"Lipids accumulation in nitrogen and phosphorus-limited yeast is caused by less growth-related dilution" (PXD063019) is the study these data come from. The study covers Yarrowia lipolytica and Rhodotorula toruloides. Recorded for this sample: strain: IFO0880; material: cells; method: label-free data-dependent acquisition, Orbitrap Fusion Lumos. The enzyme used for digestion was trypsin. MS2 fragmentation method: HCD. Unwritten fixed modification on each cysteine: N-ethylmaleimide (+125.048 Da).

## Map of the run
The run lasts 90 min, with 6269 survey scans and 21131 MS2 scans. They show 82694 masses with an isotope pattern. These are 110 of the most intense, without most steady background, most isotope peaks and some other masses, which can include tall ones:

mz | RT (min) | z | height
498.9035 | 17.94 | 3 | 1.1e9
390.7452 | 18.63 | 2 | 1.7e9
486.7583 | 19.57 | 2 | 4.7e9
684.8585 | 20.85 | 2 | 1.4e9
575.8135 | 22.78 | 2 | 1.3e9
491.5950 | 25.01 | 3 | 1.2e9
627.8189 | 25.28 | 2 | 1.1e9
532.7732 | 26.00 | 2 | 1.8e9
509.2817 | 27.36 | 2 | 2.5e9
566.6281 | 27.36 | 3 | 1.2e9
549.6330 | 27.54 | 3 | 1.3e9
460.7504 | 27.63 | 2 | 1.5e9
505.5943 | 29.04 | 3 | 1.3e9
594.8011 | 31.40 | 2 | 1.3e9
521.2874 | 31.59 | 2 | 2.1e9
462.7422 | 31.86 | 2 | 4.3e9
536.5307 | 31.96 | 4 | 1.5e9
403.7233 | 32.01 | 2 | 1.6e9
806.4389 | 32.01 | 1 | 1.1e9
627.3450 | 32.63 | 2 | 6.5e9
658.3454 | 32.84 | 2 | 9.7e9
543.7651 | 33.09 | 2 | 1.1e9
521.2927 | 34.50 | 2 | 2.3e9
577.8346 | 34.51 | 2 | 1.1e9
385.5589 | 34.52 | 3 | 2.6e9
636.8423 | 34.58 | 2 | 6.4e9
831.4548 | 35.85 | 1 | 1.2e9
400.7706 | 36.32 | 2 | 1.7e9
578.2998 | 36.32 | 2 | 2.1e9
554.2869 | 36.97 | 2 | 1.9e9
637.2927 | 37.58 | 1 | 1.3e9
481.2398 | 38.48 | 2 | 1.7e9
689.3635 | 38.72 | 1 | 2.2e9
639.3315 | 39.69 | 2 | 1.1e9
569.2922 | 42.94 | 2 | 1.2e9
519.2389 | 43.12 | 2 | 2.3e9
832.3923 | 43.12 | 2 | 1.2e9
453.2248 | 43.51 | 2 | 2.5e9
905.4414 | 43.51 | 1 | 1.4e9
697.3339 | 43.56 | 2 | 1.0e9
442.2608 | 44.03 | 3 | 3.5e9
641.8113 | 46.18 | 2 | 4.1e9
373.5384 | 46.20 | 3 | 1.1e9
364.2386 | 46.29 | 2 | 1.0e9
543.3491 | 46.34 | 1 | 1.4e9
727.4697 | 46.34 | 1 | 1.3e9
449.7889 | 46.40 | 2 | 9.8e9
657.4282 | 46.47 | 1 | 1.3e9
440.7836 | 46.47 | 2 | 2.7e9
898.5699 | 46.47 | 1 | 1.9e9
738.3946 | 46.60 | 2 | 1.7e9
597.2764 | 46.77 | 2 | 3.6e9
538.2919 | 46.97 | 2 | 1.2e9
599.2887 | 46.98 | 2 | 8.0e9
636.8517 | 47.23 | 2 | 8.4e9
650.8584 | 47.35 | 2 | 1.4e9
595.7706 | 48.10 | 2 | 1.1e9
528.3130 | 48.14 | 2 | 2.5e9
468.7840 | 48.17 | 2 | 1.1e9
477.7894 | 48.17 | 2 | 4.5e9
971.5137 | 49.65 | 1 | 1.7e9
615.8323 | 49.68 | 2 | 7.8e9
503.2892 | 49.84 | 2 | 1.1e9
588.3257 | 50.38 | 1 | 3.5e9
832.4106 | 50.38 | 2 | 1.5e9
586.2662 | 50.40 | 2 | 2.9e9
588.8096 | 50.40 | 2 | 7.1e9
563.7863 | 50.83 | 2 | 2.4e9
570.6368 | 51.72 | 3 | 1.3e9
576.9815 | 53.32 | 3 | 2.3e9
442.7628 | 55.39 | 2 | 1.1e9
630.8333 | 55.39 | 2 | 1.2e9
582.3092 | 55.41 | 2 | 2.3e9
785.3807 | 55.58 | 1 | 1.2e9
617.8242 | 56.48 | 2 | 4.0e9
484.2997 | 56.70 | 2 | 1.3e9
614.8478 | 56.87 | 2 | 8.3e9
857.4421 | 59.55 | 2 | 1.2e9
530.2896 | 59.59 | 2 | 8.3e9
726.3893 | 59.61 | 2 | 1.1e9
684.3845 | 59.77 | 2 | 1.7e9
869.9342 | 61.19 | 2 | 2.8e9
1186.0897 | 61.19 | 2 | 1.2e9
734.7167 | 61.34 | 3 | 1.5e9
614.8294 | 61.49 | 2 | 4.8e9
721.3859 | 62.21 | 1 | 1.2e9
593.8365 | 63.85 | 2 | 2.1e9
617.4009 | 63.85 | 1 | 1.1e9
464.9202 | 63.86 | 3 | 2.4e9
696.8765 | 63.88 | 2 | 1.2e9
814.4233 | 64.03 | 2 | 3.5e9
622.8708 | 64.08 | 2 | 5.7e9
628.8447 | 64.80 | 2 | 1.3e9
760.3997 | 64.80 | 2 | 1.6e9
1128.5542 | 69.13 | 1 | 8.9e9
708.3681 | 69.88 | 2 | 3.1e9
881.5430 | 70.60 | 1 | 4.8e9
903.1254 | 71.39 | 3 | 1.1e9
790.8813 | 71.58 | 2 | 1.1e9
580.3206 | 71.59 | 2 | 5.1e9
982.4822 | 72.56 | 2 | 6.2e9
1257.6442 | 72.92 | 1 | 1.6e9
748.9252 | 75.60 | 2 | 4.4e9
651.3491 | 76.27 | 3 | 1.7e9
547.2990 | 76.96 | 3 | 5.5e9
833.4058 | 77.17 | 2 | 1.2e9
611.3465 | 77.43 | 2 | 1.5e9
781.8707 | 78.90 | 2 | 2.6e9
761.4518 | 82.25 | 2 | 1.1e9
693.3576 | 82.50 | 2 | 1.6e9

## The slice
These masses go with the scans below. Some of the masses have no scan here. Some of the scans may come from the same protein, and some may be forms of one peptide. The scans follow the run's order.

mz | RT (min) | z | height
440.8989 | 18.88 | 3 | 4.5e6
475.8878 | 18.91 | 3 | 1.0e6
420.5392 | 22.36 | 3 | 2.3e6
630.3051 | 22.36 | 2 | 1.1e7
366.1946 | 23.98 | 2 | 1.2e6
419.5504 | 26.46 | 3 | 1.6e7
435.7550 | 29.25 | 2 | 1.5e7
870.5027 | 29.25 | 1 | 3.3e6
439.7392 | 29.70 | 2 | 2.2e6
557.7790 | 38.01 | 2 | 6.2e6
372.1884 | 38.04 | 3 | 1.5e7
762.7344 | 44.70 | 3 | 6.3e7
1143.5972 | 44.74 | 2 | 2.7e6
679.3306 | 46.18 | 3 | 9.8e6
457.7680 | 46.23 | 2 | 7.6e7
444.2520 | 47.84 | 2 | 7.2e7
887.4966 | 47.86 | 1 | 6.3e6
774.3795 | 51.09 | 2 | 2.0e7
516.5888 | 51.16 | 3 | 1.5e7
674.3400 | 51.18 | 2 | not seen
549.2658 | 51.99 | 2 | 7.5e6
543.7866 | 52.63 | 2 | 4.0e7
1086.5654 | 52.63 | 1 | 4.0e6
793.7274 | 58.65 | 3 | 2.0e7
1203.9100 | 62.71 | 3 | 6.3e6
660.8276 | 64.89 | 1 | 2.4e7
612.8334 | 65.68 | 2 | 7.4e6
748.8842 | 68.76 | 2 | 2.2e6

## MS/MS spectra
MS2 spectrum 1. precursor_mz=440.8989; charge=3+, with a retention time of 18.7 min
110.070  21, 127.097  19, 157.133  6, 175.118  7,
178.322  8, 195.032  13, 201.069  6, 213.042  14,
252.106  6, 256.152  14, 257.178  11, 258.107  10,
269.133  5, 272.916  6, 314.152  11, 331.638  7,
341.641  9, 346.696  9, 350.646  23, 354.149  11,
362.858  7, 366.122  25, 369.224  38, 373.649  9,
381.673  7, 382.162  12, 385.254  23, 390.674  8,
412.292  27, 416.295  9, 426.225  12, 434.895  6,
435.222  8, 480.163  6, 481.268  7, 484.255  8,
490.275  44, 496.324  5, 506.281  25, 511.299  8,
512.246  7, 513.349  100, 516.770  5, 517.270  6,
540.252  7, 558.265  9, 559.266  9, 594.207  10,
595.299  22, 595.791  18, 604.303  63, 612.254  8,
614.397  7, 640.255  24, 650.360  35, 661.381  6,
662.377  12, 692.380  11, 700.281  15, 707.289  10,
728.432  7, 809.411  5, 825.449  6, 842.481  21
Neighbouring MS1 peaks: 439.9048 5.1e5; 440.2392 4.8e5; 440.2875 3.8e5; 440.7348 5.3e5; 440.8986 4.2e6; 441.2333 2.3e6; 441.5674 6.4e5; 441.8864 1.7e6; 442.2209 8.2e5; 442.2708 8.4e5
Peak annotations:
* 416.295 = y(3)
* 513.349 = y(4)
* 257.178 = y(4)^2
* 614.397 = y(5)
* 728.432 = y(6)
* 842.481 = y(7)
* 490.275 = y(8)^2
* 604.303 = y(9)^2
* 707.289 = b(5)
* 354.149 = b(5)^2
* 496.324 = y(4)-17
* 825.449 = y(7)-17
* 481.268 = y(8)-18^2
* 595.299 = y(9)-18^2
* 595.791 = y(9)-17^2
* 314.152 = a(2)
* 434.895 = precursor-18^3
* 435.222 = precursor-17^3
* 252.106 = internal HN
* 366.122 = internal CH
* 480.163 = internal CHN
* 594.207 = internal CHNN
* 110.070 = imm(H)
Match: ICHNNTPLRK
Certainty: very strong
Source protein: Uncharacterized protein (AAT19DRAFT_15439, A0A2T0A777)

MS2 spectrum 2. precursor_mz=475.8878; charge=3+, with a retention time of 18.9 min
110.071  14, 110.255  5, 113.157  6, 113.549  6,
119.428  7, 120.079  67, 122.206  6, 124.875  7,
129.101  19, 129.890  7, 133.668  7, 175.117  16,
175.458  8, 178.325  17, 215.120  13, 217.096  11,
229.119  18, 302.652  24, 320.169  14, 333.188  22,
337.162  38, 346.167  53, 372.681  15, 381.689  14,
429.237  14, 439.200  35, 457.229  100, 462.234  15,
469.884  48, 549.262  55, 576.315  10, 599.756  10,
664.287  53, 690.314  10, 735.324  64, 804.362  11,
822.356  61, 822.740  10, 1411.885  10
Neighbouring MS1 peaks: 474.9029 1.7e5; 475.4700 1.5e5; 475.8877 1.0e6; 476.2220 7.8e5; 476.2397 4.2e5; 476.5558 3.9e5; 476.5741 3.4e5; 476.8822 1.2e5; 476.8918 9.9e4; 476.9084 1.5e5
Peak annotations:
* 175.117 = y(1)
* 333.188 = y(3)
* 462.234 = y(4)
* 549.262 = y(5)
* 664.287 = y(6)
* 735.324 = y(7)
* 822.356 = y(8)
* 320.169 = b(2)
* 457.229 = b(3)
* 229.119 = b(3)^2
* 302.652 = b(4)^2
* 346.167 = b(5)^2
* 381.689 = b(6)^2
* 439.200 = b(7)^2
* 337.162 = b(5)-18^2
* 372.681 = b(6)-18^2
* 429.237 = a(3)
* 469.884 = precursor-18^3
* 110.071 = imm(H)
* 120.079 = imm(F)
Match: RYHFSADSEASR
Certainty: very strong
Source protein: Sterol 3-beta-glucosyltransferase (FGENESH: predicted gene_5.64, A0A0K3CCL0)

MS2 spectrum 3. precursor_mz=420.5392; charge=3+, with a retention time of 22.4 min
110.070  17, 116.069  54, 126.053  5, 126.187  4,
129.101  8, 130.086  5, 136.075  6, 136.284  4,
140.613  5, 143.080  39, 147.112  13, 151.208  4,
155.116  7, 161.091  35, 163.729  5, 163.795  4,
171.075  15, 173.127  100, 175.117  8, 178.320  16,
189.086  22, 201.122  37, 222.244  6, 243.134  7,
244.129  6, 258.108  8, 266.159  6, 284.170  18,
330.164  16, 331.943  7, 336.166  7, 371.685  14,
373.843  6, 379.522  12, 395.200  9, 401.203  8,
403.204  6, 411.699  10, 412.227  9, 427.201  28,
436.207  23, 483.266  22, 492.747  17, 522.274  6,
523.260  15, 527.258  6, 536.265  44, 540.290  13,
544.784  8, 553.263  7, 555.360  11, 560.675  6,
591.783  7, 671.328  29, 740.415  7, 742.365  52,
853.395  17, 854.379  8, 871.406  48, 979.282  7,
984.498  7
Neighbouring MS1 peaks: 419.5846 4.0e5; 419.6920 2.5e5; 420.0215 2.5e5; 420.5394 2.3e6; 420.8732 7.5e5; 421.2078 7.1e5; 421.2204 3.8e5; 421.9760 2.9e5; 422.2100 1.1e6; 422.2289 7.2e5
Peak annotations:
* 147.112 = y(1)
* 284.170 = y(2)
* 412.227 = y(3)
* 540.290 = y(4)
* 671.328 = y(5)
* 336.166 = y(5)^2
* 742.365 = y(6)
* 371.685 = y(6)^2
* 871.406 = y(7)
* 436.207 = y(7)^2
* 984.498 = y(8)
* 492.747 = y(8)^2
* 536.265 = y(9)^2
* 189.086 = b(2)
* 129.101 = y(1)-18
* 130.086 = y(1)-17
* 266.159 = y(2)-18
* 395.200 = y(3)-17
* 522.274 = y(4)-18
* 523.260 = y(4)-17
* 853.395 = y(7)-18
* 854.379 = y(7)-17
* 427.201 = y(7)-18^2
* 527.258 = y(9)-18^2
* 171.075 = b(2)-18
* 258.108 = b(3)-18
* 161.091 = a(2)
* 173.127 = internal SL-28
* 201.122 = internal SL
* 243.134 = internal LE
* 330.164 = internal SLE
* 401.203 = internal SLEA
* 110.070 = imm(H)
Match: STSLEAMQQHK
Certainty: very strong
Source protein: Sterol 3-beta-glucosyltransferase (FGENESH: predicted gene_5.64, A0A0K3CCL0)

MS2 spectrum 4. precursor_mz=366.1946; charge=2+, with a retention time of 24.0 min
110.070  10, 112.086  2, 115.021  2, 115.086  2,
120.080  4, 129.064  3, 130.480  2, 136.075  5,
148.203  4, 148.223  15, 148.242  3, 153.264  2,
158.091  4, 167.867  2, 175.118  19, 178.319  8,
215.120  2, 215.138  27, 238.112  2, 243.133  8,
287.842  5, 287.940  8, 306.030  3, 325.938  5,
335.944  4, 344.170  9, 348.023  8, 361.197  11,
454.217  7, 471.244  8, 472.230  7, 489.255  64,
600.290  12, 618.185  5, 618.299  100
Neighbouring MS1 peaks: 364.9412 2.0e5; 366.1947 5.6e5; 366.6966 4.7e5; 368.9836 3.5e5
Peak annotations: -
Match: unknown

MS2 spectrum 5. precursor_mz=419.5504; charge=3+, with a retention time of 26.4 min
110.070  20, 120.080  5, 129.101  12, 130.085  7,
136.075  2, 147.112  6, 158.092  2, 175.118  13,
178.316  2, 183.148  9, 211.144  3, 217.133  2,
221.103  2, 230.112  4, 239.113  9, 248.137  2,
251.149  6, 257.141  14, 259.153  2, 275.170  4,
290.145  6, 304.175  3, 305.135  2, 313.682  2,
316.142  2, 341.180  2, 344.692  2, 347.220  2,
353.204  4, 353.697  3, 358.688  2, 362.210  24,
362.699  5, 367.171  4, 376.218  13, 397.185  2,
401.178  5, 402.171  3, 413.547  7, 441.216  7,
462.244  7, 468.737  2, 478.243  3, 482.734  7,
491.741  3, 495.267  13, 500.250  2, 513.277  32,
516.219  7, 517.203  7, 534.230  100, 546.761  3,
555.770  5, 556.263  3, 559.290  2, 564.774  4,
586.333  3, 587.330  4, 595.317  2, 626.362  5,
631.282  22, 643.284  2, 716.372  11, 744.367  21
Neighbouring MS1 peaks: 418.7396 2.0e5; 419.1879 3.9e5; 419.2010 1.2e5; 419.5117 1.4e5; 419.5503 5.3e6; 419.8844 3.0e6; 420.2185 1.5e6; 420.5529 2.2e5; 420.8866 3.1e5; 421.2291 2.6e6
Peak annotations:
* 147.112 = y(1)
* 275.170 = y(2)
* 376.218 = y(3)
* 513.277 = y(4)
* 257.141 = y(4)^2
* 626.362 = y(5)
* 313.682 = y(5)^2
* 362.210 = y(6)^2
* 304.175 = b(2)
* 534.230 = b(4)
* 631.282 = b(5)
* 316.142 = b(5)^2
* 744.367 = b(6)
* 441.216 = b(7)^2
* 491.741 = b(8)^2
* 555.770 = b(9)^2
* 129.101 = y(1)-18
* 130.085 = y(1)-17
* 495.267 = y(4)-18
* 248.137 = y(4)-18^2
* 353.204 = y(6)-18^2
* 353.697 = y(6)-17^2
* 402.171 = b(3)-17
* 516.219 = b(4)-18
* 517.203 = b(4)-17
* 482.734 = b(8)-18^2
* 546.761 = b(9)-18^2
* 716.372 = a(6)
* 413.547 = precursor-18^3
* 183.148 = internal PI-28
* 211.144 = internal PI
* 221.103 = internal HT-18
* 230.112 = internal TQ
* 239.113 = internal HT
* 251.149 = internal IH
* 367.171 = internal HTQ
* 110.070 = imm(H)
* 120.080 = imm(F)
Match: RFDDPIHTQK
Certainty: very strong
Source protein: BY PROTMAP: gi|647400664|emb|CDR46331.1| RHTO0S12e03180g1_1 [Rhodosporidium toruloides] (FGENESH: predicted gene_14.133, A0A0K3CPV3)

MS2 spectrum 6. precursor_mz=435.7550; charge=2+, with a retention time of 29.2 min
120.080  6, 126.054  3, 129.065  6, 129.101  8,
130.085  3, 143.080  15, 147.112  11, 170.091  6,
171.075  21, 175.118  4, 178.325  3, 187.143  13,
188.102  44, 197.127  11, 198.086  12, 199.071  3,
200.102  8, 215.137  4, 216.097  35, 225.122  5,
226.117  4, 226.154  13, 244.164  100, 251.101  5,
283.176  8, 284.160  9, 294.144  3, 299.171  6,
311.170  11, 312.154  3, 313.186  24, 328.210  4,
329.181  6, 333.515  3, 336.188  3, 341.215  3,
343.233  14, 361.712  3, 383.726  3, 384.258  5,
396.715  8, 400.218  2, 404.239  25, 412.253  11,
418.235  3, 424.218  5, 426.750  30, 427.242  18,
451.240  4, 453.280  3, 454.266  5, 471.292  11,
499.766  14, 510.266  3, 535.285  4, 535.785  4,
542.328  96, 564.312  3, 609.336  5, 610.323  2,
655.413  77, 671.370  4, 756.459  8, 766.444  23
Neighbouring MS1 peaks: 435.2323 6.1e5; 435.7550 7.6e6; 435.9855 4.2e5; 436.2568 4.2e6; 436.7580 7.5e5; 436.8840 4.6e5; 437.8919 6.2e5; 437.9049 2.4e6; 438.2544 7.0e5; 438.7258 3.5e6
Peak annotations:
* 147.112 = y(1)
* 244.164 = y(2)
* 343.233 = y(3)
* 471.292 = y(4)
* 542.328 = y(5)
* 655.413 = y(6)
* 328.210 = y(6)^2
* 756.459 = y(7)
* 216.097 = b(2)
* 329.181 = b(3)
* 400.218 = b(4)
* 129.101 = y(1)-18
* 130.085 = y(1)-17
* 226.154 = y(2)-18
* 453.280 = y(4)-18
* 454.266 = y(4)-17
* 198.086 = b(2)-18
* 199.071 = b(2)-17
* 311.170 = b(3)-18
* 312.154 = b(3)-17
* 510.266 = b(5)-18
* 609.336 = b(6)-18
* 610.323 = b(6)-17
* 188.102 = a(2)
* 426.750 = precursor-18^2
* 427.242 = precursor-17^2
* 187.143 = internal TL-28
* 197.127 = internal VP
* 200.102 = internal AQ
* 215.137 = internal TL
* 299.171 = internal AQV
* 313.186 = internal LAQ
* 412.253 = internal LAQV
Match: NTLAQVPK
Certainty: very strong
Source protein: FGENESH: predicted gene_15.96 protein (FGENESH: predicted gene_15.96, A0A0K3CMR6)

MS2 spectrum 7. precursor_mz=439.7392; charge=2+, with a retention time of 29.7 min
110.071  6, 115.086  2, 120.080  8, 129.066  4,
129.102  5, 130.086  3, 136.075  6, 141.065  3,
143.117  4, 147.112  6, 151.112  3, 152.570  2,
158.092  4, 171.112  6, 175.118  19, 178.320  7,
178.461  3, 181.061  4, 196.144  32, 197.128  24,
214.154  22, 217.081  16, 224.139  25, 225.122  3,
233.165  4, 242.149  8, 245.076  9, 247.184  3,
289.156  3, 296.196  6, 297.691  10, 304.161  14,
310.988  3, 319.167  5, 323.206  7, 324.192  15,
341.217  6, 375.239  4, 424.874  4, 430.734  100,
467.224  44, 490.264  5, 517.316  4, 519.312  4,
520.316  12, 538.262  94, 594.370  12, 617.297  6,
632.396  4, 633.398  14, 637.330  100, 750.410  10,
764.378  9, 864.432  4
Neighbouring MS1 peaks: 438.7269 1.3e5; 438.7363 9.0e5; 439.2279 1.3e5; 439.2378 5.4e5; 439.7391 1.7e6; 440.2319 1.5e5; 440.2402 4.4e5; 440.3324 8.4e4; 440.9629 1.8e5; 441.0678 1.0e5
Peak annotations:
* 175.118 = y(1)
* 304.161 = y(2)
* 467.224 = y(3)
* 538.262 = y(4)
* 637.330 = y(5)
* 319.167 = y(5)^2
* 750.410 = y(6)
* 242.149 = b(2)
* 341.217 = b(3)
* 158.092 = y(1)-17
* 224.139 = b(2)-18
* 225.122 = b(2)-17
* 323.206 = b(3)-18
* 324.192 = b(3)-17
* 214.154 = a(2)
* 430.734 = precursor-18^2
* 143.117 = internal VA-28
* 171.112 = internal VA
* 136.075 = imm(Y)
Match: QLVAYER
Certainty: very strong
Source protein: protein-tyrosine-phosphatase (AAT19DRAFT_16437, A0A2T0A3E2)

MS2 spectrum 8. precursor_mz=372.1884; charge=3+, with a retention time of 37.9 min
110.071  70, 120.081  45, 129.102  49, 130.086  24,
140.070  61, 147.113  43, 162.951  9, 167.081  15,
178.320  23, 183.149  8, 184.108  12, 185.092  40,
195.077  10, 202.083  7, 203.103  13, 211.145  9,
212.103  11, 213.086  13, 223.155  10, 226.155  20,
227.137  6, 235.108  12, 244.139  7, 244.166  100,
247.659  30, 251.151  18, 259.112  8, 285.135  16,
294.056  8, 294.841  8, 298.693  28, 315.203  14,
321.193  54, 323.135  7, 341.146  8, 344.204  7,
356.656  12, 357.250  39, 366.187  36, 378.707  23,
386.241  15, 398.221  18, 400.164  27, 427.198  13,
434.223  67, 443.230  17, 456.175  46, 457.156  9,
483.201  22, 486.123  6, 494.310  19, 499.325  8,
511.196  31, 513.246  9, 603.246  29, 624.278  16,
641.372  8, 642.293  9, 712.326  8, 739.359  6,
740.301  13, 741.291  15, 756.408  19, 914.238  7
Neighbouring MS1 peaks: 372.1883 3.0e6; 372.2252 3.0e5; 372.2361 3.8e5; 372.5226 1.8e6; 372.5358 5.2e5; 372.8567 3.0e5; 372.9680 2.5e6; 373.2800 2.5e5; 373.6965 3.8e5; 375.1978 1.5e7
Peak annotations:
* 147.113 = y(1)
* 244.166 = y(2)
* 357.250 = y(3)
* 494.310 = y(4)
* 247.659 = y(4)^2
* 321.193 = y(5)^2
* 756.408 = y(6)
* 378.707 = y(6)^2
* 443.230 = y(7)^2
* 129.102 = y(1)-18
* 130.086 = y(1)-17
* 226.155 = y(2)-18
* 227.137 = y(2)-17
* 434.223 = y(7)-18^2
* 212.103 = b(2)-18
* 213.086 = b(2)-17
* 341.146 = b(3)-18
* 456.175 = b(4)-18
* 457.156 = b(4)-17
* 603.246 = b(5)-18
* 740.301 = b(6)-18
* 741.291 = b(6)-17
* 427.198 = b(7)-18^2
* 366.187 = precursor-18^3
* 183.149 = internal LP-28
* 211.145 = internal LP
* 223.155 = internal HL-28
* 251.151 = internal HL
* 285.135 = internal FH
* 398.221 = internal FHL
* 400.164 = internal DFH
* 513.246 = internal DFHL
* 110.071 = imm(H)
* 120.081 = imm(F)
Match: QTEDFHLPK
Certainty: very strong
Source protein: Glutamine-dependent NAD(+) synthetase (AAT19DRAFT_9283, A0A2T0AJL8)

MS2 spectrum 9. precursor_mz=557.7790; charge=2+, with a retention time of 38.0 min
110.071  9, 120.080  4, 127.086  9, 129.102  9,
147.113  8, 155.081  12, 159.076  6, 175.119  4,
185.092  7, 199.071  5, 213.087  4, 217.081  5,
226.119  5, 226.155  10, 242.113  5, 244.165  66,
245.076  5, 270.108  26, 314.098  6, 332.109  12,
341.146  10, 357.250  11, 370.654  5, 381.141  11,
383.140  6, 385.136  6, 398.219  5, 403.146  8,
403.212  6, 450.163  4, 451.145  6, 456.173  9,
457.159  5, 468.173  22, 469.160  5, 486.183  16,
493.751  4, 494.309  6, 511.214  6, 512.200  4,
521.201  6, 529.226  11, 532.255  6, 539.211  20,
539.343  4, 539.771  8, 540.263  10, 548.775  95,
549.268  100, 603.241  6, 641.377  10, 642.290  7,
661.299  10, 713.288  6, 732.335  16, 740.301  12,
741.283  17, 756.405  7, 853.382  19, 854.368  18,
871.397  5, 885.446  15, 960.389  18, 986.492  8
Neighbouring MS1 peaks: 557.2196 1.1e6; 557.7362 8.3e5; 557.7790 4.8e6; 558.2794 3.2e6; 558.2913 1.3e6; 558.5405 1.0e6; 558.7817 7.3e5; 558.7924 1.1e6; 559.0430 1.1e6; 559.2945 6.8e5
The same neutral mass as scan 8, at another charge and at about the same time. The peaks in common include that scan's y(1), y(2), y(3), y(4) and y(6).
Peak annotations:
* 147.113 = y(1)
* 244.165 = y(2)
* 357.250 = y(3)
* 494.309 = y(4)
* 641.377 = y(5)
* 756.405 = y(6)
* 885.446 = y(7)
* 986.492 = y(8)
* 493.751 = y(8)^2
* 871.397 = b(7)
* 129.102 = y(1)-18
* 226.155 = y(2)-18
* 213.087 = b(2)-17
* 341.146 = b(3)-18
* 456.173 = b(4)-18
* 457.159 = b(4)-17
* 603.241 = b(5)-18
* 740.301 = b(6)-18
* 741.283 = b(6)-17
* 370.654 = b(6)-18^2
* 853.382 = b(7)-18
* 854.368 = b(7)-17
* 548.775 = precursor-18^2
* 549.268 = precursor-17^2
* 217.081 = internal ED-28
* 245.076 = internal ED
* 398.219 = internal FHL
* 110.071 = imm(H)
* 120.080 = imm(F)
Match: QTEDFHLPK
Certainty: very strong
Source protein: Glutamine-dependent NAD(+) synthetase (AAT19DRAFT_9283, A0A2T0AJL8)

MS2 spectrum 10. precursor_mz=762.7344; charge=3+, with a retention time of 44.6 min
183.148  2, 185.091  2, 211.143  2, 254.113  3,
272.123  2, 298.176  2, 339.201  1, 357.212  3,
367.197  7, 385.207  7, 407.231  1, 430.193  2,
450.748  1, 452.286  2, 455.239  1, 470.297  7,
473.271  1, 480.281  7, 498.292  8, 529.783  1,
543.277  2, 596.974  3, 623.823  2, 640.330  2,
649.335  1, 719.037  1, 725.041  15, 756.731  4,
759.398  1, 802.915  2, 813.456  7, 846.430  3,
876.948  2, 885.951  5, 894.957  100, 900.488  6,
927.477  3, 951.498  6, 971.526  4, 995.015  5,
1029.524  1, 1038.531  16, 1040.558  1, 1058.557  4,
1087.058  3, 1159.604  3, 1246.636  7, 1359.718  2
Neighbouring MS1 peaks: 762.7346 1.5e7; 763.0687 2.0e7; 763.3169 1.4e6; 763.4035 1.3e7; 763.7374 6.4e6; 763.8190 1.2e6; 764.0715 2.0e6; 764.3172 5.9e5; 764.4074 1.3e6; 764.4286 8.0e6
Peak annotations:
* 473.271 = y(5)
* 813.456 = y(8)
* 407.231 = y(8)^2
* 900.488 = y(9)
* 450.748 = y(9)^2
* 971.526 = y(10)
* 1058.557 = y(11)
* 529.783 = y(11)^2
* 1159.604 = y(12)
* 1246.636 = y(13)
* 623.823 = y(13)^2
* 1359.718 = y(14)
* 759.398 = y(16)^2
* 802.915 = y(17)^2
* 846.430 = y(18)^2
* 894.957 = y(19)^2
* 951.498 = y(20)^2
* 995.015 = y(21)^2
* 1038.531 = y(22)^2
* 1087.058 = y(23)^2
* 725.041 = y(23)^3
* 211.143 = b(2)
* 298.176 = b(3)
* 385.207 = b(4)
* 498.292 = b(5)
* 927.477 = b(10)
* 1040.558 = b(11)
* 885.951 = y(19)-18^2
* 1029.524 = y(22)-18^2
* 367.197 = b(4)-18
* 480.281 = b(5)-18
* 183.148 = a(2)
* 357.212 = a(4)
* 470.297 = a(5)
* 756.731 = precursor-18^3
* 185.091 = internal PS
* 254.113 = internal PSS-18
* 272.123 = internal PSS
* 430.193 = internal PSSSA
* 543.277 = internal PSSSAI
Match: LPSSIPSSSAISTSASPSRPAASK
Certainty: very strong
Source protein: BY PROTMAP: gi|472586251|gb|EMS23779.1| Ras-related protein Rab-4B [Rhodosporidium toruloides NP11] gi|647397663|emb|CDR40890.1| RHTO0S05e08394g1_1 [Rhodosporidium toruloides] (FGENESH: predicted gene_12.204, A0A0K3CMH9)

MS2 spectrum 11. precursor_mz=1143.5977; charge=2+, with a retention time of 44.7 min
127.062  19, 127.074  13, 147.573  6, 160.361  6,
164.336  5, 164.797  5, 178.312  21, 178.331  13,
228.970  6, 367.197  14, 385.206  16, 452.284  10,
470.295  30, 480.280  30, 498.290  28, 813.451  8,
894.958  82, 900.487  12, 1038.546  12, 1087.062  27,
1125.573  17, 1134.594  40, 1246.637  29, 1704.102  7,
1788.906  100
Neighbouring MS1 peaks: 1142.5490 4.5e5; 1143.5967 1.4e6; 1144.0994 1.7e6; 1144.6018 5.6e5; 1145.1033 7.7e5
The same neutral mass as scan 10, in a different charge state and at about the same time. Shared peaks include that scan's b(4), b(5), y(8), y(9), y(13), y(19)^2, y(22)^2 and y(23)^2.
Peak annotations:
* 813.451 = y(8)
* 900.487 = y(9)
* 1246.637 = y(13)
* 1788.906 = y(19)
* 894.958 = y(19)^2
* 1038.546 = y(22)^2
* 1087.062 = y(23)^2
* 385.206 = b(4)
* 498.290 = b(5)
* 367.197 = b(4)-18
* 480.280 = b(5)-18
* 470.295 = a(5)
* 1134.594 = precursor-18^2
Match: LPSSIPSSSAISTSASPSRPAASK
Certainty: strong
Source protein: BY PROTMAP: gi|472586251|gb|EMS23779.1| Ras-related protein Rab-4B [Rhodosporidium toruloides NP11] gi|647397663|emb|CDR40890.1| RHTO0S05e08394g1_1 [Rhodosporidium toruloides] (FGENESH: predicted gene_12.204, A0A0K3CMH9)

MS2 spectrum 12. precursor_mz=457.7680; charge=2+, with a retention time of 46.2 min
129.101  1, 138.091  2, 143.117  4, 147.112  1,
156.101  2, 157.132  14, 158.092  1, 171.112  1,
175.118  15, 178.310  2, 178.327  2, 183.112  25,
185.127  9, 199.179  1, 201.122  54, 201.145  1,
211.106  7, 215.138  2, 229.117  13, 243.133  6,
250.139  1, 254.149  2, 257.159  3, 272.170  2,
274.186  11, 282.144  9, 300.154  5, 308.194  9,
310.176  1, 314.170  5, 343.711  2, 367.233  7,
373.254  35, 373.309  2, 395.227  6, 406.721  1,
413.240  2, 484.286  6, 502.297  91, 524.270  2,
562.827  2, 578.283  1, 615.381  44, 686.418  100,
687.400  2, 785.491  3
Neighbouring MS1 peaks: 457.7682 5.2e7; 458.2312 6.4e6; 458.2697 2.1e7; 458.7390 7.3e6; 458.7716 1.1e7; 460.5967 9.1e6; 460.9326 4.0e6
Peak annotations:
* 175.118 = y(1)
* 274.186 = y(2)
* 373.254 = y(3)
* 502.297 = y(4)
* 615.381 = y(5)
* 308.194 = y(5)^2
* 686.418 = y(6)
* 343.711 = y(6)^2
* 785.491 = y(7)
* 229.117 = b(2)
* 300.154 = b(3)
* 413.240 = b(4)
* 158.092 = y(1)-17
* 257.159 = y(2)-17
* 484.286 = y(4)-18
* 211.106 = b(2)-18
* 282.144 = b(3)-18
* 395.227 = b(4)-18
* 524.270 = b(5)-18
* 201.122 = a(2)
* 143.117 = internal VA-28
* 157.132 = internal AL-28
* 171.112 = internal VA
* 185.127 = internal AL
* 215.138 = internal LE-28
* 243.133 = internal LE
* 314.170 = internal ALE
Match: EVALEVVR
Certainty: very strong
Source protein: Translation initiation factor eIF2B subunit beta (AAT19DRAFT_9064, A0A2T0AJ27)

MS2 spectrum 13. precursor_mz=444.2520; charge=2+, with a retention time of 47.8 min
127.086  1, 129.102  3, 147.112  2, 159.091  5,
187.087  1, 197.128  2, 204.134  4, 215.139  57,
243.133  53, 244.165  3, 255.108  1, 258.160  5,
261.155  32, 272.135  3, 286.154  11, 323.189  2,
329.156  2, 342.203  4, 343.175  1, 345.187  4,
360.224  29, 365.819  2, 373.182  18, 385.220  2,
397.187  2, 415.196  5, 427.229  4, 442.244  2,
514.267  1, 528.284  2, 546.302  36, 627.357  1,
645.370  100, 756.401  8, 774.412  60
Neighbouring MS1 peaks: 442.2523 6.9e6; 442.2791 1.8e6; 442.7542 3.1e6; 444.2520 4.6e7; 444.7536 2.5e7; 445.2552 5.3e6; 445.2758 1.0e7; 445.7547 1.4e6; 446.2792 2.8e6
Peak annotations:
* 147.112 = y(1)
* 204.134 = y(2)
* 261.155 = y(3)
* 360.224 = y(4)
* 546.302 = y(5)
* 645.370 = y(6)
* 323.189 = y(6)^2
* 774.412 = y(7)
* 243.133 = b(2)
* 342.203 = b(3)
* 528.284 = b(4)
* 129.102 = y(1)-18
* 756.401 = y(7)-18
* 215.139 = a(2)
* 258.160 = internal VW-28
* 286.154 = internal VW
* 343.175 = internal WVG
* 385.220 = internal VWV
* 397.187 = internal EVW-18
* 415.196 = internal EVW
* 442.244 = internal VWVG
* 514.267 = internal EVWV
* 159.091 = imm(W)
Match: IEVWVGGK
Certainty: very strong
Source protein: BY PROTMAP: gi|472586208|gb|EMS23736.1| translation Initiation factor eIF-4e [Rhodosporidium toruloides NP11] gi|647397706|emb|CDR40942.1| RHTO0S05e09362g1_1 [Rhodosporidium toruloides] (FGENESH: predicted gene_12.247, A0A0K3CSQ7)

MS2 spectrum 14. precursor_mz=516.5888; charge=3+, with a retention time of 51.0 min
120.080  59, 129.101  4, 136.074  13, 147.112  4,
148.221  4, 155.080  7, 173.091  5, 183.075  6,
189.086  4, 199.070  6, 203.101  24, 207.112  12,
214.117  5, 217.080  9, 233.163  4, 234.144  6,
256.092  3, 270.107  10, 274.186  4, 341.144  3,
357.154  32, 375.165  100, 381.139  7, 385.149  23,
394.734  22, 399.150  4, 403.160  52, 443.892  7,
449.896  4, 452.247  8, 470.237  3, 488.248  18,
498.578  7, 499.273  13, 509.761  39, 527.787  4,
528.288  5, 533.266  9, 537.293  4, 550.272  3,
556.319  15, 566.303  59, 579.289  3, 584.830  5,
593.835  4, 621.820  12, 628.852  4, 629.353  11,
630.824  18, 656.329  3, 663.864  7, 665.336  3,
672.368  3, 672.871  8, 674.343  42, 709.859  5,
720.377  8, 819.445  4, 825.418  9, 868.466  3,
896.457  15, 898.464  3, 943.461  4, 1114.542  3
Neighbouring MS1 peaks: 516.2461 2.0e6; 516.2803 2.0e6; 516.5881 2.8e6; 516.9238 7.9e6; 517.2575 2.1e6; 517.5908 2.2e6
Peak annotations:
* 147.112 = y(1)
* 234.144 = y(2)
* 394.734 = y(7)^2
* 452.247 = y(8)^2
* 509.761 = y(9)^2
* 566.303 = y(10)^2
* 630.824 = y(11)^2
* 674.343 = y(12)^2
* 449.896 = y(12)^3
* 709.859 = y(13)^2
* 129.101 = y(1)-18
* 621.820 = y(11)-18^2
* 665.336 = y(12)-18^2
* 183.075 = b(2)-18
* 270.107 = b(3)-18
* 399.150 = b(4)-18
* 173.091 = a(2)
Match: EASEIDDLRDAVSK
Certainty: very strong
Source protein: BY PROTMAP: gi|472587738|gb|EMS25234.1| ATP-dependent metalloendopeptidase [Rhodosporidium toruloides NP11] gi|647398798|emb|CDR43032.1| RHTO0S07e06942g1_1 [Rhodosporidium toruloides] (FGENESH: predicted gene_7.218, A0A0K3CH93)

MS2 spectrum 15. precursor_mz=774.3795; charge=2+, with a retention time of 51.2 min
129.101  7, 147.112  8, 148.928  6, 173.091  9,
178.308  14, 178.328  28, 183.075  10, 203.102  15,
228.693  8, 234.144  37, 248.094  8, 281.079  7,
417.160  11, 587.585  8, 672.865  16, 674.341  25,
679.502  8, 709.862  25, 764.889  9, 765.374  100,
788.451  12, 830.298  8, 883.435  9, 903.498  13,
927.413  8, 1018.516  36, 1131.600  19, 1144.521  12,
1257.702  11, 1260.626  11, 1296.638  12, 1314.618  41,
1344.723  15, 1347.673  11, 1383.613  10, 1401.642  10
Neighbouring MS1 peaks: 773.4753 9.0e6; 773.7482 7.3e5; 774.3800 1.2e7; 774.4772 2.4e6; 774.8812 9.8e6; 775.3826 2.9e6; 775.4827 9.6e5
The same neutral mass as scan 14, in a different charge state and at about the same time. Recurring here: scan 14's y(1), y(2), y(12)^2 and y(13)^2.
Peak annotations:
* 147.112 = y(1)
* 234.144 = y(2)
* 788.451 = y(7)
* 903.498 = y(8)
* 1018.516 = y(9)
* 1131.600 = y(10)
* 1260.626 = y(11)
* 1347.673 = y(12)
* 674.341 = y(12)^2
* 709.862 = y(13)^2
* 417.160 = b(4)
* 1144.521 = b(10)
* 1314.618 = b(12)
* 1401.642 = b(13)
* 129.101 = y(1)-18
* 183.075 = b(2)-18
* 1383.613 = b(13)-18
* 173.091 = a(2)
* 765.374 = precursor-18^2
Match: EASEIDDLRDAVSK
Certainty: very strong
Source protein: BY PROTMAP: gi|472587738|gb|EMS25234.1| ATP-dependent metalloendopeptidase [Rhodosporidium toruloides NP11] gi|647398798|emb|CDR43032.1| RHTO0S07e06942g1_1 [Rhodosporidium toruloides] (FGENESH: predicted gene_7.218, A0A0K3CH93)

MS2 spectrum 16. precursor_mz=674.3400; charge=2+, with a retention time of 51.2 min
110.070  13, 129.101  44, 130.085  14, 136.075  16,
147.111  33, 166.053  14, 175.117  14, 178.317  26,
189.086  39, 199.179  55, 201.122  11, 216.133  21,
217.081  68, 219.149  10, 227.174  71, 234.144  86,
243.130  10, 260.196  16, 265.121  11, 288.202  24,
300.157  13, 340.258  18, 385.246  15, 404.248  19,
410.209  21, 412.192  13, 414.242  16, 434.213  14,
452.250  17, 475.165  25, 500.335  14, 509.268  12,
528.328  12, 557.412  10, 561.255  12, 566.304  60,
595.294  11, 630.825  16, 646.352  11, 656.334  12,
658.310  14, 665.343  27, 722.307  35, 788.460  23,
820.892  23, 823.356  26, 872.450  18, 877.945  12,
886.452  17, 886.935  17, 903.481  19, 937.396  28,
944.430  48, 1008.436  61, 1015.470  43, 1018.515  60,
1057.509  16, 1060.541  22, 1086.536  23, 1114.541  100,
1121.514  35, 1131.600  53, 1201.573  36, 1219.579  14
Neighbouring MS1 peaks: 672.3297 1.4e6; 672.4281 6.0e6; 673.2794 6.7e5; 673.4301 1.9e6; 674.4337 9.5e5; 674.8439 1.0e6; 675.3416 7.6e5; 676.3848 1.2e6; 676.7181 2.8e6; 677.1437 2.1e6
Relative to scan 15, this peptide measures about 200.08 Da lighter. Shared peaks include that scan's y(1), y(2), y(7), y(8), y(9) and y(10). Moved by the same mass: scan 15's b(4) to 217.081 (b(2) here), b(10) to 944.430 (b(8) here), b(12) to 1114.541 (b(10) here), b(13) to 1201.573 (b(11) here).
Peak annotations:
* 147.111 = y(1)
* 234.144 = y(2)
* 404.248 = y(4)
* 788.460 = y(7)
* 903.481 = y(8)
* 452.250 = y(8)^2
* 1018.515 = y(9)
* 1131.600 = y(10)
* 566.304 = y(10)^2
* 630.825 = y(11)^2
* 217.081 = b(2)
* 944.430 = b(8)
* 1015.470 = b(9)
* 1114.541 = b(10)
* 1201.573 = b(11)
* 129.101 = y(1)-18
* 130.085 = y(1)-17
* 216.133 = y(2)-18
* 886.452 = y(8)-17
* 189.086 = a(2)
* 1086.536 = a(10)
* 665.343 = precursor-18^2
Match: SEIDDLRDAVSK
Certainty: very strong
Source protein: BY PROTMAP: gi|472587738|gb|EMS25234.1| ATP-dependent metalloendopeptidase [Rhodosporidium toruloides NP11] gi|647398798|emb|CDR43032.1| RHTO0S07e06942g1_1 [Rhodosporidium toruloides] (FGENESH: predicted gene_7.218, A0A0K3CH93)

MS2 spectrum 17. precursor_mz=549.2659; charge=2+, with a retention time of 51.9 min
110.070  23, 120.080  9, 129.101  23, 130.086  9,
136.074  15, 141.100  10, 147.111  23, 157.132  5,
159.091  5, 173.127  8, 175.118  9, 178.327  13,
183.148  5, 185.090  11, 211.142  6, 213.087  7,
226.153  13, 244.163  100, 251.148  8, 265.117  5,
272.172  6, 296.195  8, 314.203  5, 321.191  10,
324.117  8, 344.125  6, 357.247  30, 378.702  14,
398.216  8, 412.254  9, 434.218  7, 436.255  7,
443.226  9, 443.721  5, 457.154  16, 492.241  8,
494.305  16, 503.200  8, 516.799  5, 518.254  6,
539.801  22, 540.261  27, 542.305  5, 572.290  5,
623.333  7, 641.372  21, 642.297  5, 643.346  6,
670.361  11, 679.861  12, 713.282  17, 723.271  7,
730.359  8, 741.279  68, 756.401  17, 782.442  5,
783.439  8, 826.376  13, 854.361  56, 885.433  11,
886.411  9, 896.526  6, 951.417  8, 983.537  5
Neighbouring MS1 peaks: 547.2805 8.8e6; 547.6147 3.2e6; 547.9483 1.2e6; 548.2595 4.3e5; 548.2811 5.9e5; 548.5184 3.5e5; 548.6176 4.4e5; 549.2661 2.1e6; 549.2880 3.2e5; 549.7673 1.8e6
Compared with scan 8, this peptide measures about 17.03 Da lighter. Recurring here: scan 8's y(1), y(2), y(3), y(4), y(5)^2, y(6), y(6)^2 and y(7)^2.
Peak annotations:
* 147.111 = y(1)
* 244.163 = y(2)
* 357.247 = y(3)
* 494.305 = y(4)
* 641.372 = y(5)
* 321.191 = y(5)^2
* 756.401 = y(6)
* 378.702 = y(6)^2
* 885.433 = y(7)
* 443.226 = y(7)^2
* 213.087 = b(2)
* 457.154 = b(4)
* 741.279 = b(6)
* 854.361 = b(7)
* 951.417 = b(8)
* 129.101 = y(1)-18
* 130.086 = y(1)-17
* 226.153 = y(2)-18
* 434.218 = y(7)-18^2
* 324.117 = b(3)-18
* 723.271 = b(6)-18
* 185.090 = a(2)
* 713.282 = a(6)
* 540.261 = precursor-18^2
* 183.148 = internal LP-28
* 211.142 = internal LP
* 251.148 = internal HL
* 398.216 = internal FHL
* 110.070 = imm(H)
* 120.080 = imm(F)
Match: [-17.0265]-QTEDFHLPK
Certainty: very strong
Source protein: Glutamine-dependent NAD(+) synthetase (AAT19DRAFT_9283, A0A2T0AJL8)

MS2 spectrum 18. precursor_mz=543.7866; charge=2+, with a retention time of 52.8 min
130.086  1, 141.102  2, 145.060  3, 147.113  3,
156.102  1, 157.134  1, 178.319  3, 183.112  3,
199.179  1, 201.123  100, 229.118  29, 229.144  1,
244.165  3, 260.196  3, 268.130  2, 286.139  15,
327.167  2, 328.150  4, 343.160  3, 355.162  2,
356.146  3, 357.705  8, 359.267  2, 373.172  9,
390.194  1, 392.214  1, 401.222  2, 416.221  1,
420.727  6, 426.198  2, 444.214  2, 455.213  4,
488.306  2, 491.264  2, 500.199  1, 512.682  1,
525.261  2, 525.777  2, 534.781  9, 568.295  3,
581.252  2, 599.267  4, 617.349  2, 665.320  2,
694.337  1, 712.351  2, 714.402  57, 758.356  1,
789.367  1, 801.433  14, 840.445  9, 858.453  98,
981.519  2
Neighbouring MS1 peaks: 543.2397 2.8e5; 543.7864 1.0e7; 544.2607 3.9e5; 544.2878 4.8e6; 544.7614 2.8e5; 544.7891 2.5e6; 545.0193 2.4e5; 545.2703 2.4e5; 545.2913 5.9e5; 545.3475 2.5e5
Peak annotations:
* 147.113 = y(1)
* 260.196 = y(2)
* 359.267 = y(3)
* 488.306 = y(4)
* 617.349 = y(5)
* 714.402 = y(6)
* 357.705 = y(6)^2
* 801.433 = y(7)
* 401.222 = y(7)^2
* 858.453 = y(8)
* 229.118 = b(2)
* 286.139 = b(3)
* 373.172 = b(4)
* 599.267 = b(6)
* 130.086 = y(1)-17
* 392.214 = y(7)-18^2
* 840.445 = y(8)-18
* 420.727 = y(8)-18^2
* 268.130 = b(3)-18
* 355.162 = b(4)-18
* 581.252 = b(6)-18
* 201.123 = a(2)
* 534.781 = precursor-18^2
* 145.060 = internal GS
* 356.146 = internal PEE
* 455.213 = internal PEEV
* 568.295 = internal PEEVL
Match: DLGSPEEVLK
Certainty: very strong
Source protein: Translation initiation factor eIF2B subunit beta (AAT19DRAFT_9064, A0A2T0AJ27)

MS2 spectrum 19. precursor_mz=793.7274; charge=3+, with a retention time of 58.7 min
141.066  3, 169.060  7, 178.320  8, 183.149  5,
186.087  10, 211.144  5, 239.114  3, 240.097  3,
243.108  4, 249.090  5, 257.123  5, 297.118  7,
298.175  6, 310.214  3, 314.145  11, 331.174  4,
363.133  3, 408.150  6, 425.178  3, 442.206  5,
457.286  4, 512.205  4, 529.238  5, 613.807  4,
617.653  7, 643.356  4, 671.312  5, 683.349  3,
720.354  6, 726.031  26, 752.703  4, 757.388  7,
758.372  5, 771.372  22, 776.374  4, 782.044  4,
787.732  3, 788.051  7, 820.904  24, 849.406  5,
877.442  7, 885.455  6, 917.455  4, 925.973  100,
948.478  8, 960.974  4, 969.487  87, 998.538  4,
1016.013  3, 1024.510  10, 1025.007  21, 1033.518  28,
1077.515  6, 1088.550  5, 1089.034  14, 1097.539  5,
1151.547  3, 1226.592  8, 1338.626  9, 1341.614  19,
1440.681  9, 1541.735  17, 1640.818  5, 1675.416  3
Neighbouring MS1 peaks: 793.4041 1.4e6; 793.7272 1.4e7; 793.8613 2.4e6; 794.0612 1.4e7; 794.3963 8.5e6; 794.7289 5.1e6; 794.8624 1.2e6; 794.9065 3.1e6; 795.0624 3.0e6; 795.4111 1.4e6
Peak annotations:
* 457.286 = y(4)
* 643.356 = y(6)
* 757.388 = y(7)
* 885.455 = y(8)
* 998.538 = y(9)
* 1226.592 = y(10)
* 613.807 = y(10)^2
* 1341.614 = y(11)
* 671.312 = y(11)^2
* 1440.681 = y(12)
* 1541.735 = y(13)
* 771.372 = y(13)^2
* 1640.818 = y(14)
* 820.904 = y(14)^2
* 877.442 = y(15)^2
* 925.973 = y(16)^2
* 969.487 = y(17)^2
* 1033.518 = y(18)^2
* 1097.539 = y(19)^2
* 186.087 = b(2)
* 314.145 = b(3)
* 442.206 = b(4)
* 529.238 = b(5)
* 917.455 = y(16)-17^2
* 960.974 = y(17)-17^2
* 1024.510 = y(18)-18^2
* 1025.007 = y(18)-17^2
* 1088.550 = y(19)-18^2
* 1089.034 = y(19)-17^2
* 169.060 = b(2)-17
* 297.118 = b(3)-17
* 425.178 = b(4)-17
* 512.205 = b(5)-17
* 787.732 = precursor-18^3
* 788.051 = precursor-17^3
* 183.149 = internal PI-28
* 211.144 = internal PI
* 243.108 = internal NQ
* 257.123 = internal QQ
* 298.175 = internal SPI
* 310.214 = internal PIV
Match: ANQQSPIVTVDCLQNGEGPRK
Certainty: very strong
Source protein: FGENESH: predicted gene_15.96 protein (FGENESH: predicted gene_15.96, A0A0K3CMR6)

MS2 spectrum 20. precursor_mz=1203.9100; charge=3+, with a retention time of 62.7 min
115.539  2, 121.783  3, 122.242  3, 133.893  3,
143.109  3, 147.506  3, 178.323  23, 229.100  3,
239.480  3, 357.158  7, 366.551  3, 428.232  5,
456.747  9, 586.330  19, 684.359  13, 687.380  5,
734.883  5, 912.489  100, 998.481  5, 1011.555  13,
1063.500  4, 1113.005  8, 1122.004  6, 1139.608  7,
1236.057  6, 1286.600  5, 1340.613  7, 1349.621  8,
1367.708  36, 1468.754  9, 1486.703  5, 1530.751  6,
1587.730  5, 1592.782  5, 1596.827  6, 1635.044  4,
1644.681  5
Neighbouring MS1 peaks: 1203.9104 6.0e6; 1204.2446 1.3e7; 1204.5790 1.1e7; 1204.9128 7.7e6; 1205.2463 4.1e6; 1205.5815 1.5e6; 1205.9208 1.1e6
Peak annotations:
* 586.330 = y(5)
* 687.380 = y(6)
* 912.489 = y(8)
* 456.747 = y(8)^2
* 1011.555 = y(9)
* 1139.608 = y(10)
* 1367.708 = y(12)
* 684.359 = y(12)^2
* 1468.754 = y(13)
* 734.883 = y(13)^2
* 1596.827 = y(14)
* 1530.751 = y(30)^2
* 1286.600 = b(11)
* 1587.730 = b(14)
* 1122.004 = b(22)^2
* 1236.057 = b(24)^2
* 1349.621 = b(26)^2
* 1340.613 = b(12)-17
* 1113.005 = b(22)-18^2
* 229.100 = internal PM
* 357.158 = internal PMQ
Match: EEYQTALSNHLAETGGPSGAQTPMQVPQTPSLNR
Certainty: strong
Source protein: Translation initiation factor eIF2B subunit beta (AAT19DRAFT_9064, A0A2T0AJ27)

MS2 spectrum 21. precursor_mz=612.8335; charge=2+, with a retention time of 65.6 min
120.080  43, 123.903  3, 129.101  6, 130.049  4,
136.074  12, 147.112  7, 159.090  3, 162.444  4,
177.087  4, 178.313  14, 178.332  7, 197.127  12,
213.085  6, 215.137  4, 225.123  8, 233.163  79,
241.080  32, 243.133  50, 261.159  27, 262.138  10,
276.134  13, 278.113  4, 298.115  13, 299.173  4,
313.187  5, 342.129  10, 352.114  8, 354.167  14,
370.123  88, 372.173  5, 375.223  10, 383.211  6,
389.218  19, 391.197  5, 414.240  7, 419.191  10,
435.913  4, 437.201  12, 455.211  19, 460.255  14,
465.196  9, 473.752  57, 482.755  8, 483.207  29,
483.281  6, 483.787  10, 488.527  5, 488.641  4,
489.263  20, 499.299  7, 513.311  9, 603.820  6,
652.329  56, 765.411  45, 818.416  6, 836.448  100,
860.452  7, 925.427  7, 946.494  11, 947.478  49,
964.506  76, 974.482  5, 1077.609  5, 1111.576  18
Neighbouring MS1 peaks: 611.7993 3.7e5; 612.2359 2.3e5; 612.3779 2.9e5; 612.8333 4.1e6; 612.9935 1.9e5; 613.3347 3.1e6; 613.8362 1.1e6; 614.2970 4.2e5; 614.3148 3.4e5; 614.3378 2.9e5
Peak annotations:
* 147.112 = y(1)
* 262.138 = y(2)
* 375.223 = y(3)
* 489.263 = y(4)
* 652.329 = y(5)
* 765.411 = y(6)
* 383.211 = y(6)^2
* 836.448 = y(7)
* 964.506 = y(8)
* 482.755 = y(8)^2
* 1111.576 = y(9)
* 261.159 = b(2)
* 389.218 = b(3)
* 460.255 = b(4)
* 129.101 = y(1)-18
* 947.478 = y(8)-17
* 473.752 = y(8)-18^2
* 946.494 = b(8)-17
* 233.163 = a(2)
* 276.134 = internal FQ
* 278.113 = internal YN
* 313.187 = internal QAI
* 391.197 = internal IYN
* 120.080 = imm(F)
* 136.074 = imm(Y)
Match: LFQAIYNLDK
Certainty: very strong
Source protein: BY PROTMAP: gi|472587738|gb|EMS25234.1| ATP-dependent metalloendopeptidase [Rhodosporidium toruloides NP11] gi|647398798|emb|CDR43032.1| RHTO0S07e06942g1_1 [Rhodosporidium toruloides] (FGENESH: predicted gene_7.218, A0A0K3CH93)

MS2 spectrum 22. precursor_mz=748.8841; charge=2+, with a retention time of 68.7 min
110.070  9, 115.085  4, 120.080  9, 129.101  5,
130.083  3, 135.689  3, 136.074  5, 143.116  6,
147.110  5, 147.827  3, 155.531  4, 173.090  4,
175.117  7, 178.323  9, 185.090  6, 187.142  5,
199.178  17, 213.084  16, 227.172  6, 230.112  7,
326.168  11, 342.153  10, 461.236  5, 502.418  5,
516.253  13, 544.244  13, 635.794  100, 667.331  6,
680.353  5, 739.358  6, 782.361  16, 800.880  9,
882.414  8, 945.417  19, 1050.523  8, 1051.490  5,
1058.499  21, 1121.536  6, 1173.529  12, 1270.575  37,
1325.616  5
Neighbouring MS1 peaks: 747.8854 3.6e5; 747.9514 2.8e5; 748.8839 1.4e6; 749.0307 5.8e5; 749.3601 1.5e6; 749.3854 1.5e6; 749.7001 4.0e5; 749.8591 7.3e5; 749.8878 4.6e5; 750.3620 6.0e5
Peak annotations:
* 175.117 = y(1)
* 667.331 = y(5)
* 782.361 = y(6)
* 945.417 = y(7)
* 1058.499 = y(8)
* 1173.529 = y(9)
* 1270.575 = y(10)
* 635.794 = y(10)^2
* 227.172 = b(2)
* 199.178 = a(2)
* 185.090 = internal PD-28
* 213.084 = internal PD
* 326.168 = internal IPD
* 136.074 = imm(Y)
Match: LIPDLYDETYVR
Certainty: very strong
Source protein: Nucleus protein (AAT19DRAFT_16226, A0A2T0A645)

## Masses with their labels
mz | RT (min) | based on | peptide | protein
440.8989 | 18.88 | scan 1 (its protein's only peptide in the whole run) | ICHNNTPLRK | Uncharacterized protein (A0A2T0A777) (rests on one peptide)
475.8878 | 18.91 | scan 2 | RYHFSADSEASR | Sterol 3-beta-glucosyltransferase (A0A0K3CCL0)
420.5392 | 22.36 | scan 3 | STSLEAMQQHK | Sterol 3-beta-glucosyltransferase (A0A0K3CCL0)
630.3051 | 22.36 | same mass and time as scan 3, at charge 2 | STSLEAMQQHK | Sterol 3-beta-glucosyltransferase (A0A0K3CCL0)
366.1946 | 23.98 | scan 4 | unknown | -
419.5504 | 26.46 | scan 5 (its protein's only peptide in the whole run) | RFDDPIHTQK | BY PROTMAP: gi|647400664|emb|CDR46331.1| RHTO0S12e03180g1_1 [Rhodosporidium toruloides] (A0A0K3CPV3) (rests on one peptide)
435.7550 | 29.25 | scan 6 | NTLAQVPK | FGENESH: predicted gene_15.96 protein (A0A0K3CMR6)
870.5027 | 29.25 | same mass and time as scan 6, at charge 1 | NTLAQVPK | FGENESH: predicted gene_15.96 protein (A0A0K3CMR6)
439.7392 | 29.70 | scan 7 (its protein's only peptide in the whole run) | QLVAYER | protein-tyrosine-phosphatase (A0A2T0A3E2) (rests on one peptide)
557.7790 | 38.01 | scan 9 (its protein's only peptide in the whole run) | QTEDFHLPK | Glutamine-dependent NAD(+) synthetase (A0A2T0AJL8) (rests on one peptide)
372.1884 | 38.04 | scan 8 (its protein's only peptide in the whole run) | QTEDFHLPK | Glutamine-dependent NAD(+) synthetase (A0A2T0AJL8) (rests on one peptide)
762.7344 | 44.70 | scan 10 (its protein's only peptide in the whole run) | LPSSIPSSSAISTSASPSRPAASK | BY PROTMAP: gi|472586251|gb|EMS23779.1| Ras-related protein Rab-4B [Rhodosporidium toruloides NP11] gi|647397663|emb|CDR40890.1| RHTO0S05e08394g1_1 [Rhodosporidium toruloides] (A0A0K3CMH9) (rests on one peptide)
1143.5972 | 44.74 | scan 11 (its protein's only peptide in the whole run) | LPSSIPSSSAISTSASPSRPAASK | BY PROTMAP: gi|472586251|gb|EMS23779.1| Ras-related protein Rab-4B [Rhodosporidium toruloides NP11] gi|647397663|emb|CDR40890.1| RHTO0S05e08394g1_1 [Rhodosporidium toruloides] (A0A0K3CMH9) (rests on one peptide)
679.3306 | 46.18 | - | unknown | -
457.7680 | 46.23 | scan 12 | EVALEVVR | Translation initiation factor eIF2B subunit beta (A0A2T0AJ27)
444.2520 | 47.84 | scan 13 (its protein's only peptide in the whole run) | IEVWVGGK | BY PROTMAP: gi|472586208|gb|EMS23736.1| translation Initiation factor eIF-4e [Rhodosporidium toruloides NP11] gi|647397706|emb|CDR40942.1| RHTO0S05e09362g1_1 [Rhodosporidium toruloides] (A0A0K3CSQ7) (rests on one peptide)
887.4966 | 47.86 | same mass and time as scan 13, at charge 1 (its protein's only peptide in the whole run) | IEVWVGGK | BY PROTMAP: gi|472586208|gb|EMS23736.1| translation Initiation factor eIF-4e [Rhodosporidium toruloides NP11] gi|647397706|emb|CDR40942.1| RHTO0S05e09362g1_1 [Rhodosporidium toruloides] (A0A0K3CSQ7) (rests on one peptide)
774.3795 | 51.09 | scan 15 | EASEIDDLRDAVSK | BY PROTMAP: gi|472587738|gb|EMS25234.1| ATP-dependent metalloendopeptidase [Rhodosporidium toruloides NP11] gi|647398798|emb|CDR43032.1| RHTO0S07e06942g1_1 [Rhodosporidium toruloides] (A0A0K3CH93)
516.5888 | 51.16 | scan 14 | EASEIDDLRDAVSK | BY PROTMAP: gi|472587738|gb|EMS25234.1| ATP-dependent metalloendopeptidase [Rhodosporidium toruloides NP11] gi|647398798|emb|CDR43032.1| RHTO0S07e06942g1_1 [Rhodosporidium toruloides] (A0A0K3CH93)
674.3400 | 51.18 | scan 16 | SEIDDLRDAVSK | BY PROTMAP: gi|472587738|gb|EMS25234.1| ATP-dependent metalloendopeptidase [Rhodosporidium toruloides NP11] gi|647398798|emb|CDR43032.1| RHTO0S07e06942g1_1 [Rhodosporidium toruloides] (A0A0K3CH93)
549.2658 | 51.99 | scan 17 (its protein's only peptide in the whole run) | [-17.0265]-QTEDFHLPK | Glutamine-dependent NAD(+) synthetase (A0A2T0AJL8) (rests on one peptide)
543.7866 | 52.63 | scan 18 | DLGSPEEVLK | Translation initiation factor eIF2B subunit beta (A0A2T0AJ27)
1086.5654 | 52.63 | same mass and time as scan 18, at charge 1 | DLGSPEEVLK | Translation initiation factor eIF2B subunit beta (A0A2T0AJ27)
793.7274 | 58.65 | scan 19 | ANQQSPIVTVDCLQNGEGPRK | FGENESH: predicted gene_15.96 protein (A0A0K3CMR6)
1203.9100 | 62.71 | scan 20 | EEYQTALSNHLAETGGPSGAQTPMQVPQTPSLNR | Translation initiation factor eIF2B subunit beta (A0A2T0AJ27)
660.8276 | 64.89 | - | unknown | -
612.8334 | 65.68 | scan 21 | LFQAIYNLDK | BY PROTMAP: gi|472587738|gb|EMS25234.1| ATP-dependent metalloendopeptidase [Rhodosporidium toruloides NP11] gi|647398798|emb|CDR43032.1| RHTO0S07e06942g1_1 [Rhodosporidium toruloides] (A0A0K3CH93)
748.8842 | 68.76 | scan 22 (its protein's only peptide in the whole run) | LIPDLYDETYVR | Nucleus protein (A0A2T0A645) (rests on one peptide)

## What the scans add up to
- Scans 2 and 3: 2 peptides of Sterol 3-beta-glucosyltransferase (FGENESH: predicted gene_5.64, A0A0K3CCL0). These scans cover residues 688-699 and 1460-1470 of its 1866 residues.
- Scans 6 and 19: 2 peptides of FGENESH: predicted gene_15.96 protein (FGENESH: predicted gene_15.96, A0A0K3CMR6). These scans cover residues 328-348 and 739-746 of its 949 residues.
- Scans 12, 18 and 20: 3 peptides of Translation initiation factor eIF2B subunit beta (AAT19DRAFT_9064, A0A2T0AJ27). These scans cover residues 34-41, 92-125 and 386-395 of its 453 residues.
- Scans 14, 15, 16 and 21: 3 peptides of BY PROTMAP: gi|472587738|gb|EMS25234.1| ATP-dependent metalloendopeptidase [Rhodosporidium toruloides NP11] gi|647398798|emb|CDR43032.1| RHTO0S07e06942g1_1 [Rhodosporidium toruloides] (FGENESH: predicted gene_7.218, A0A0K3CH93). These scans cover residues 85-98 and 112-121 of its 798 residues.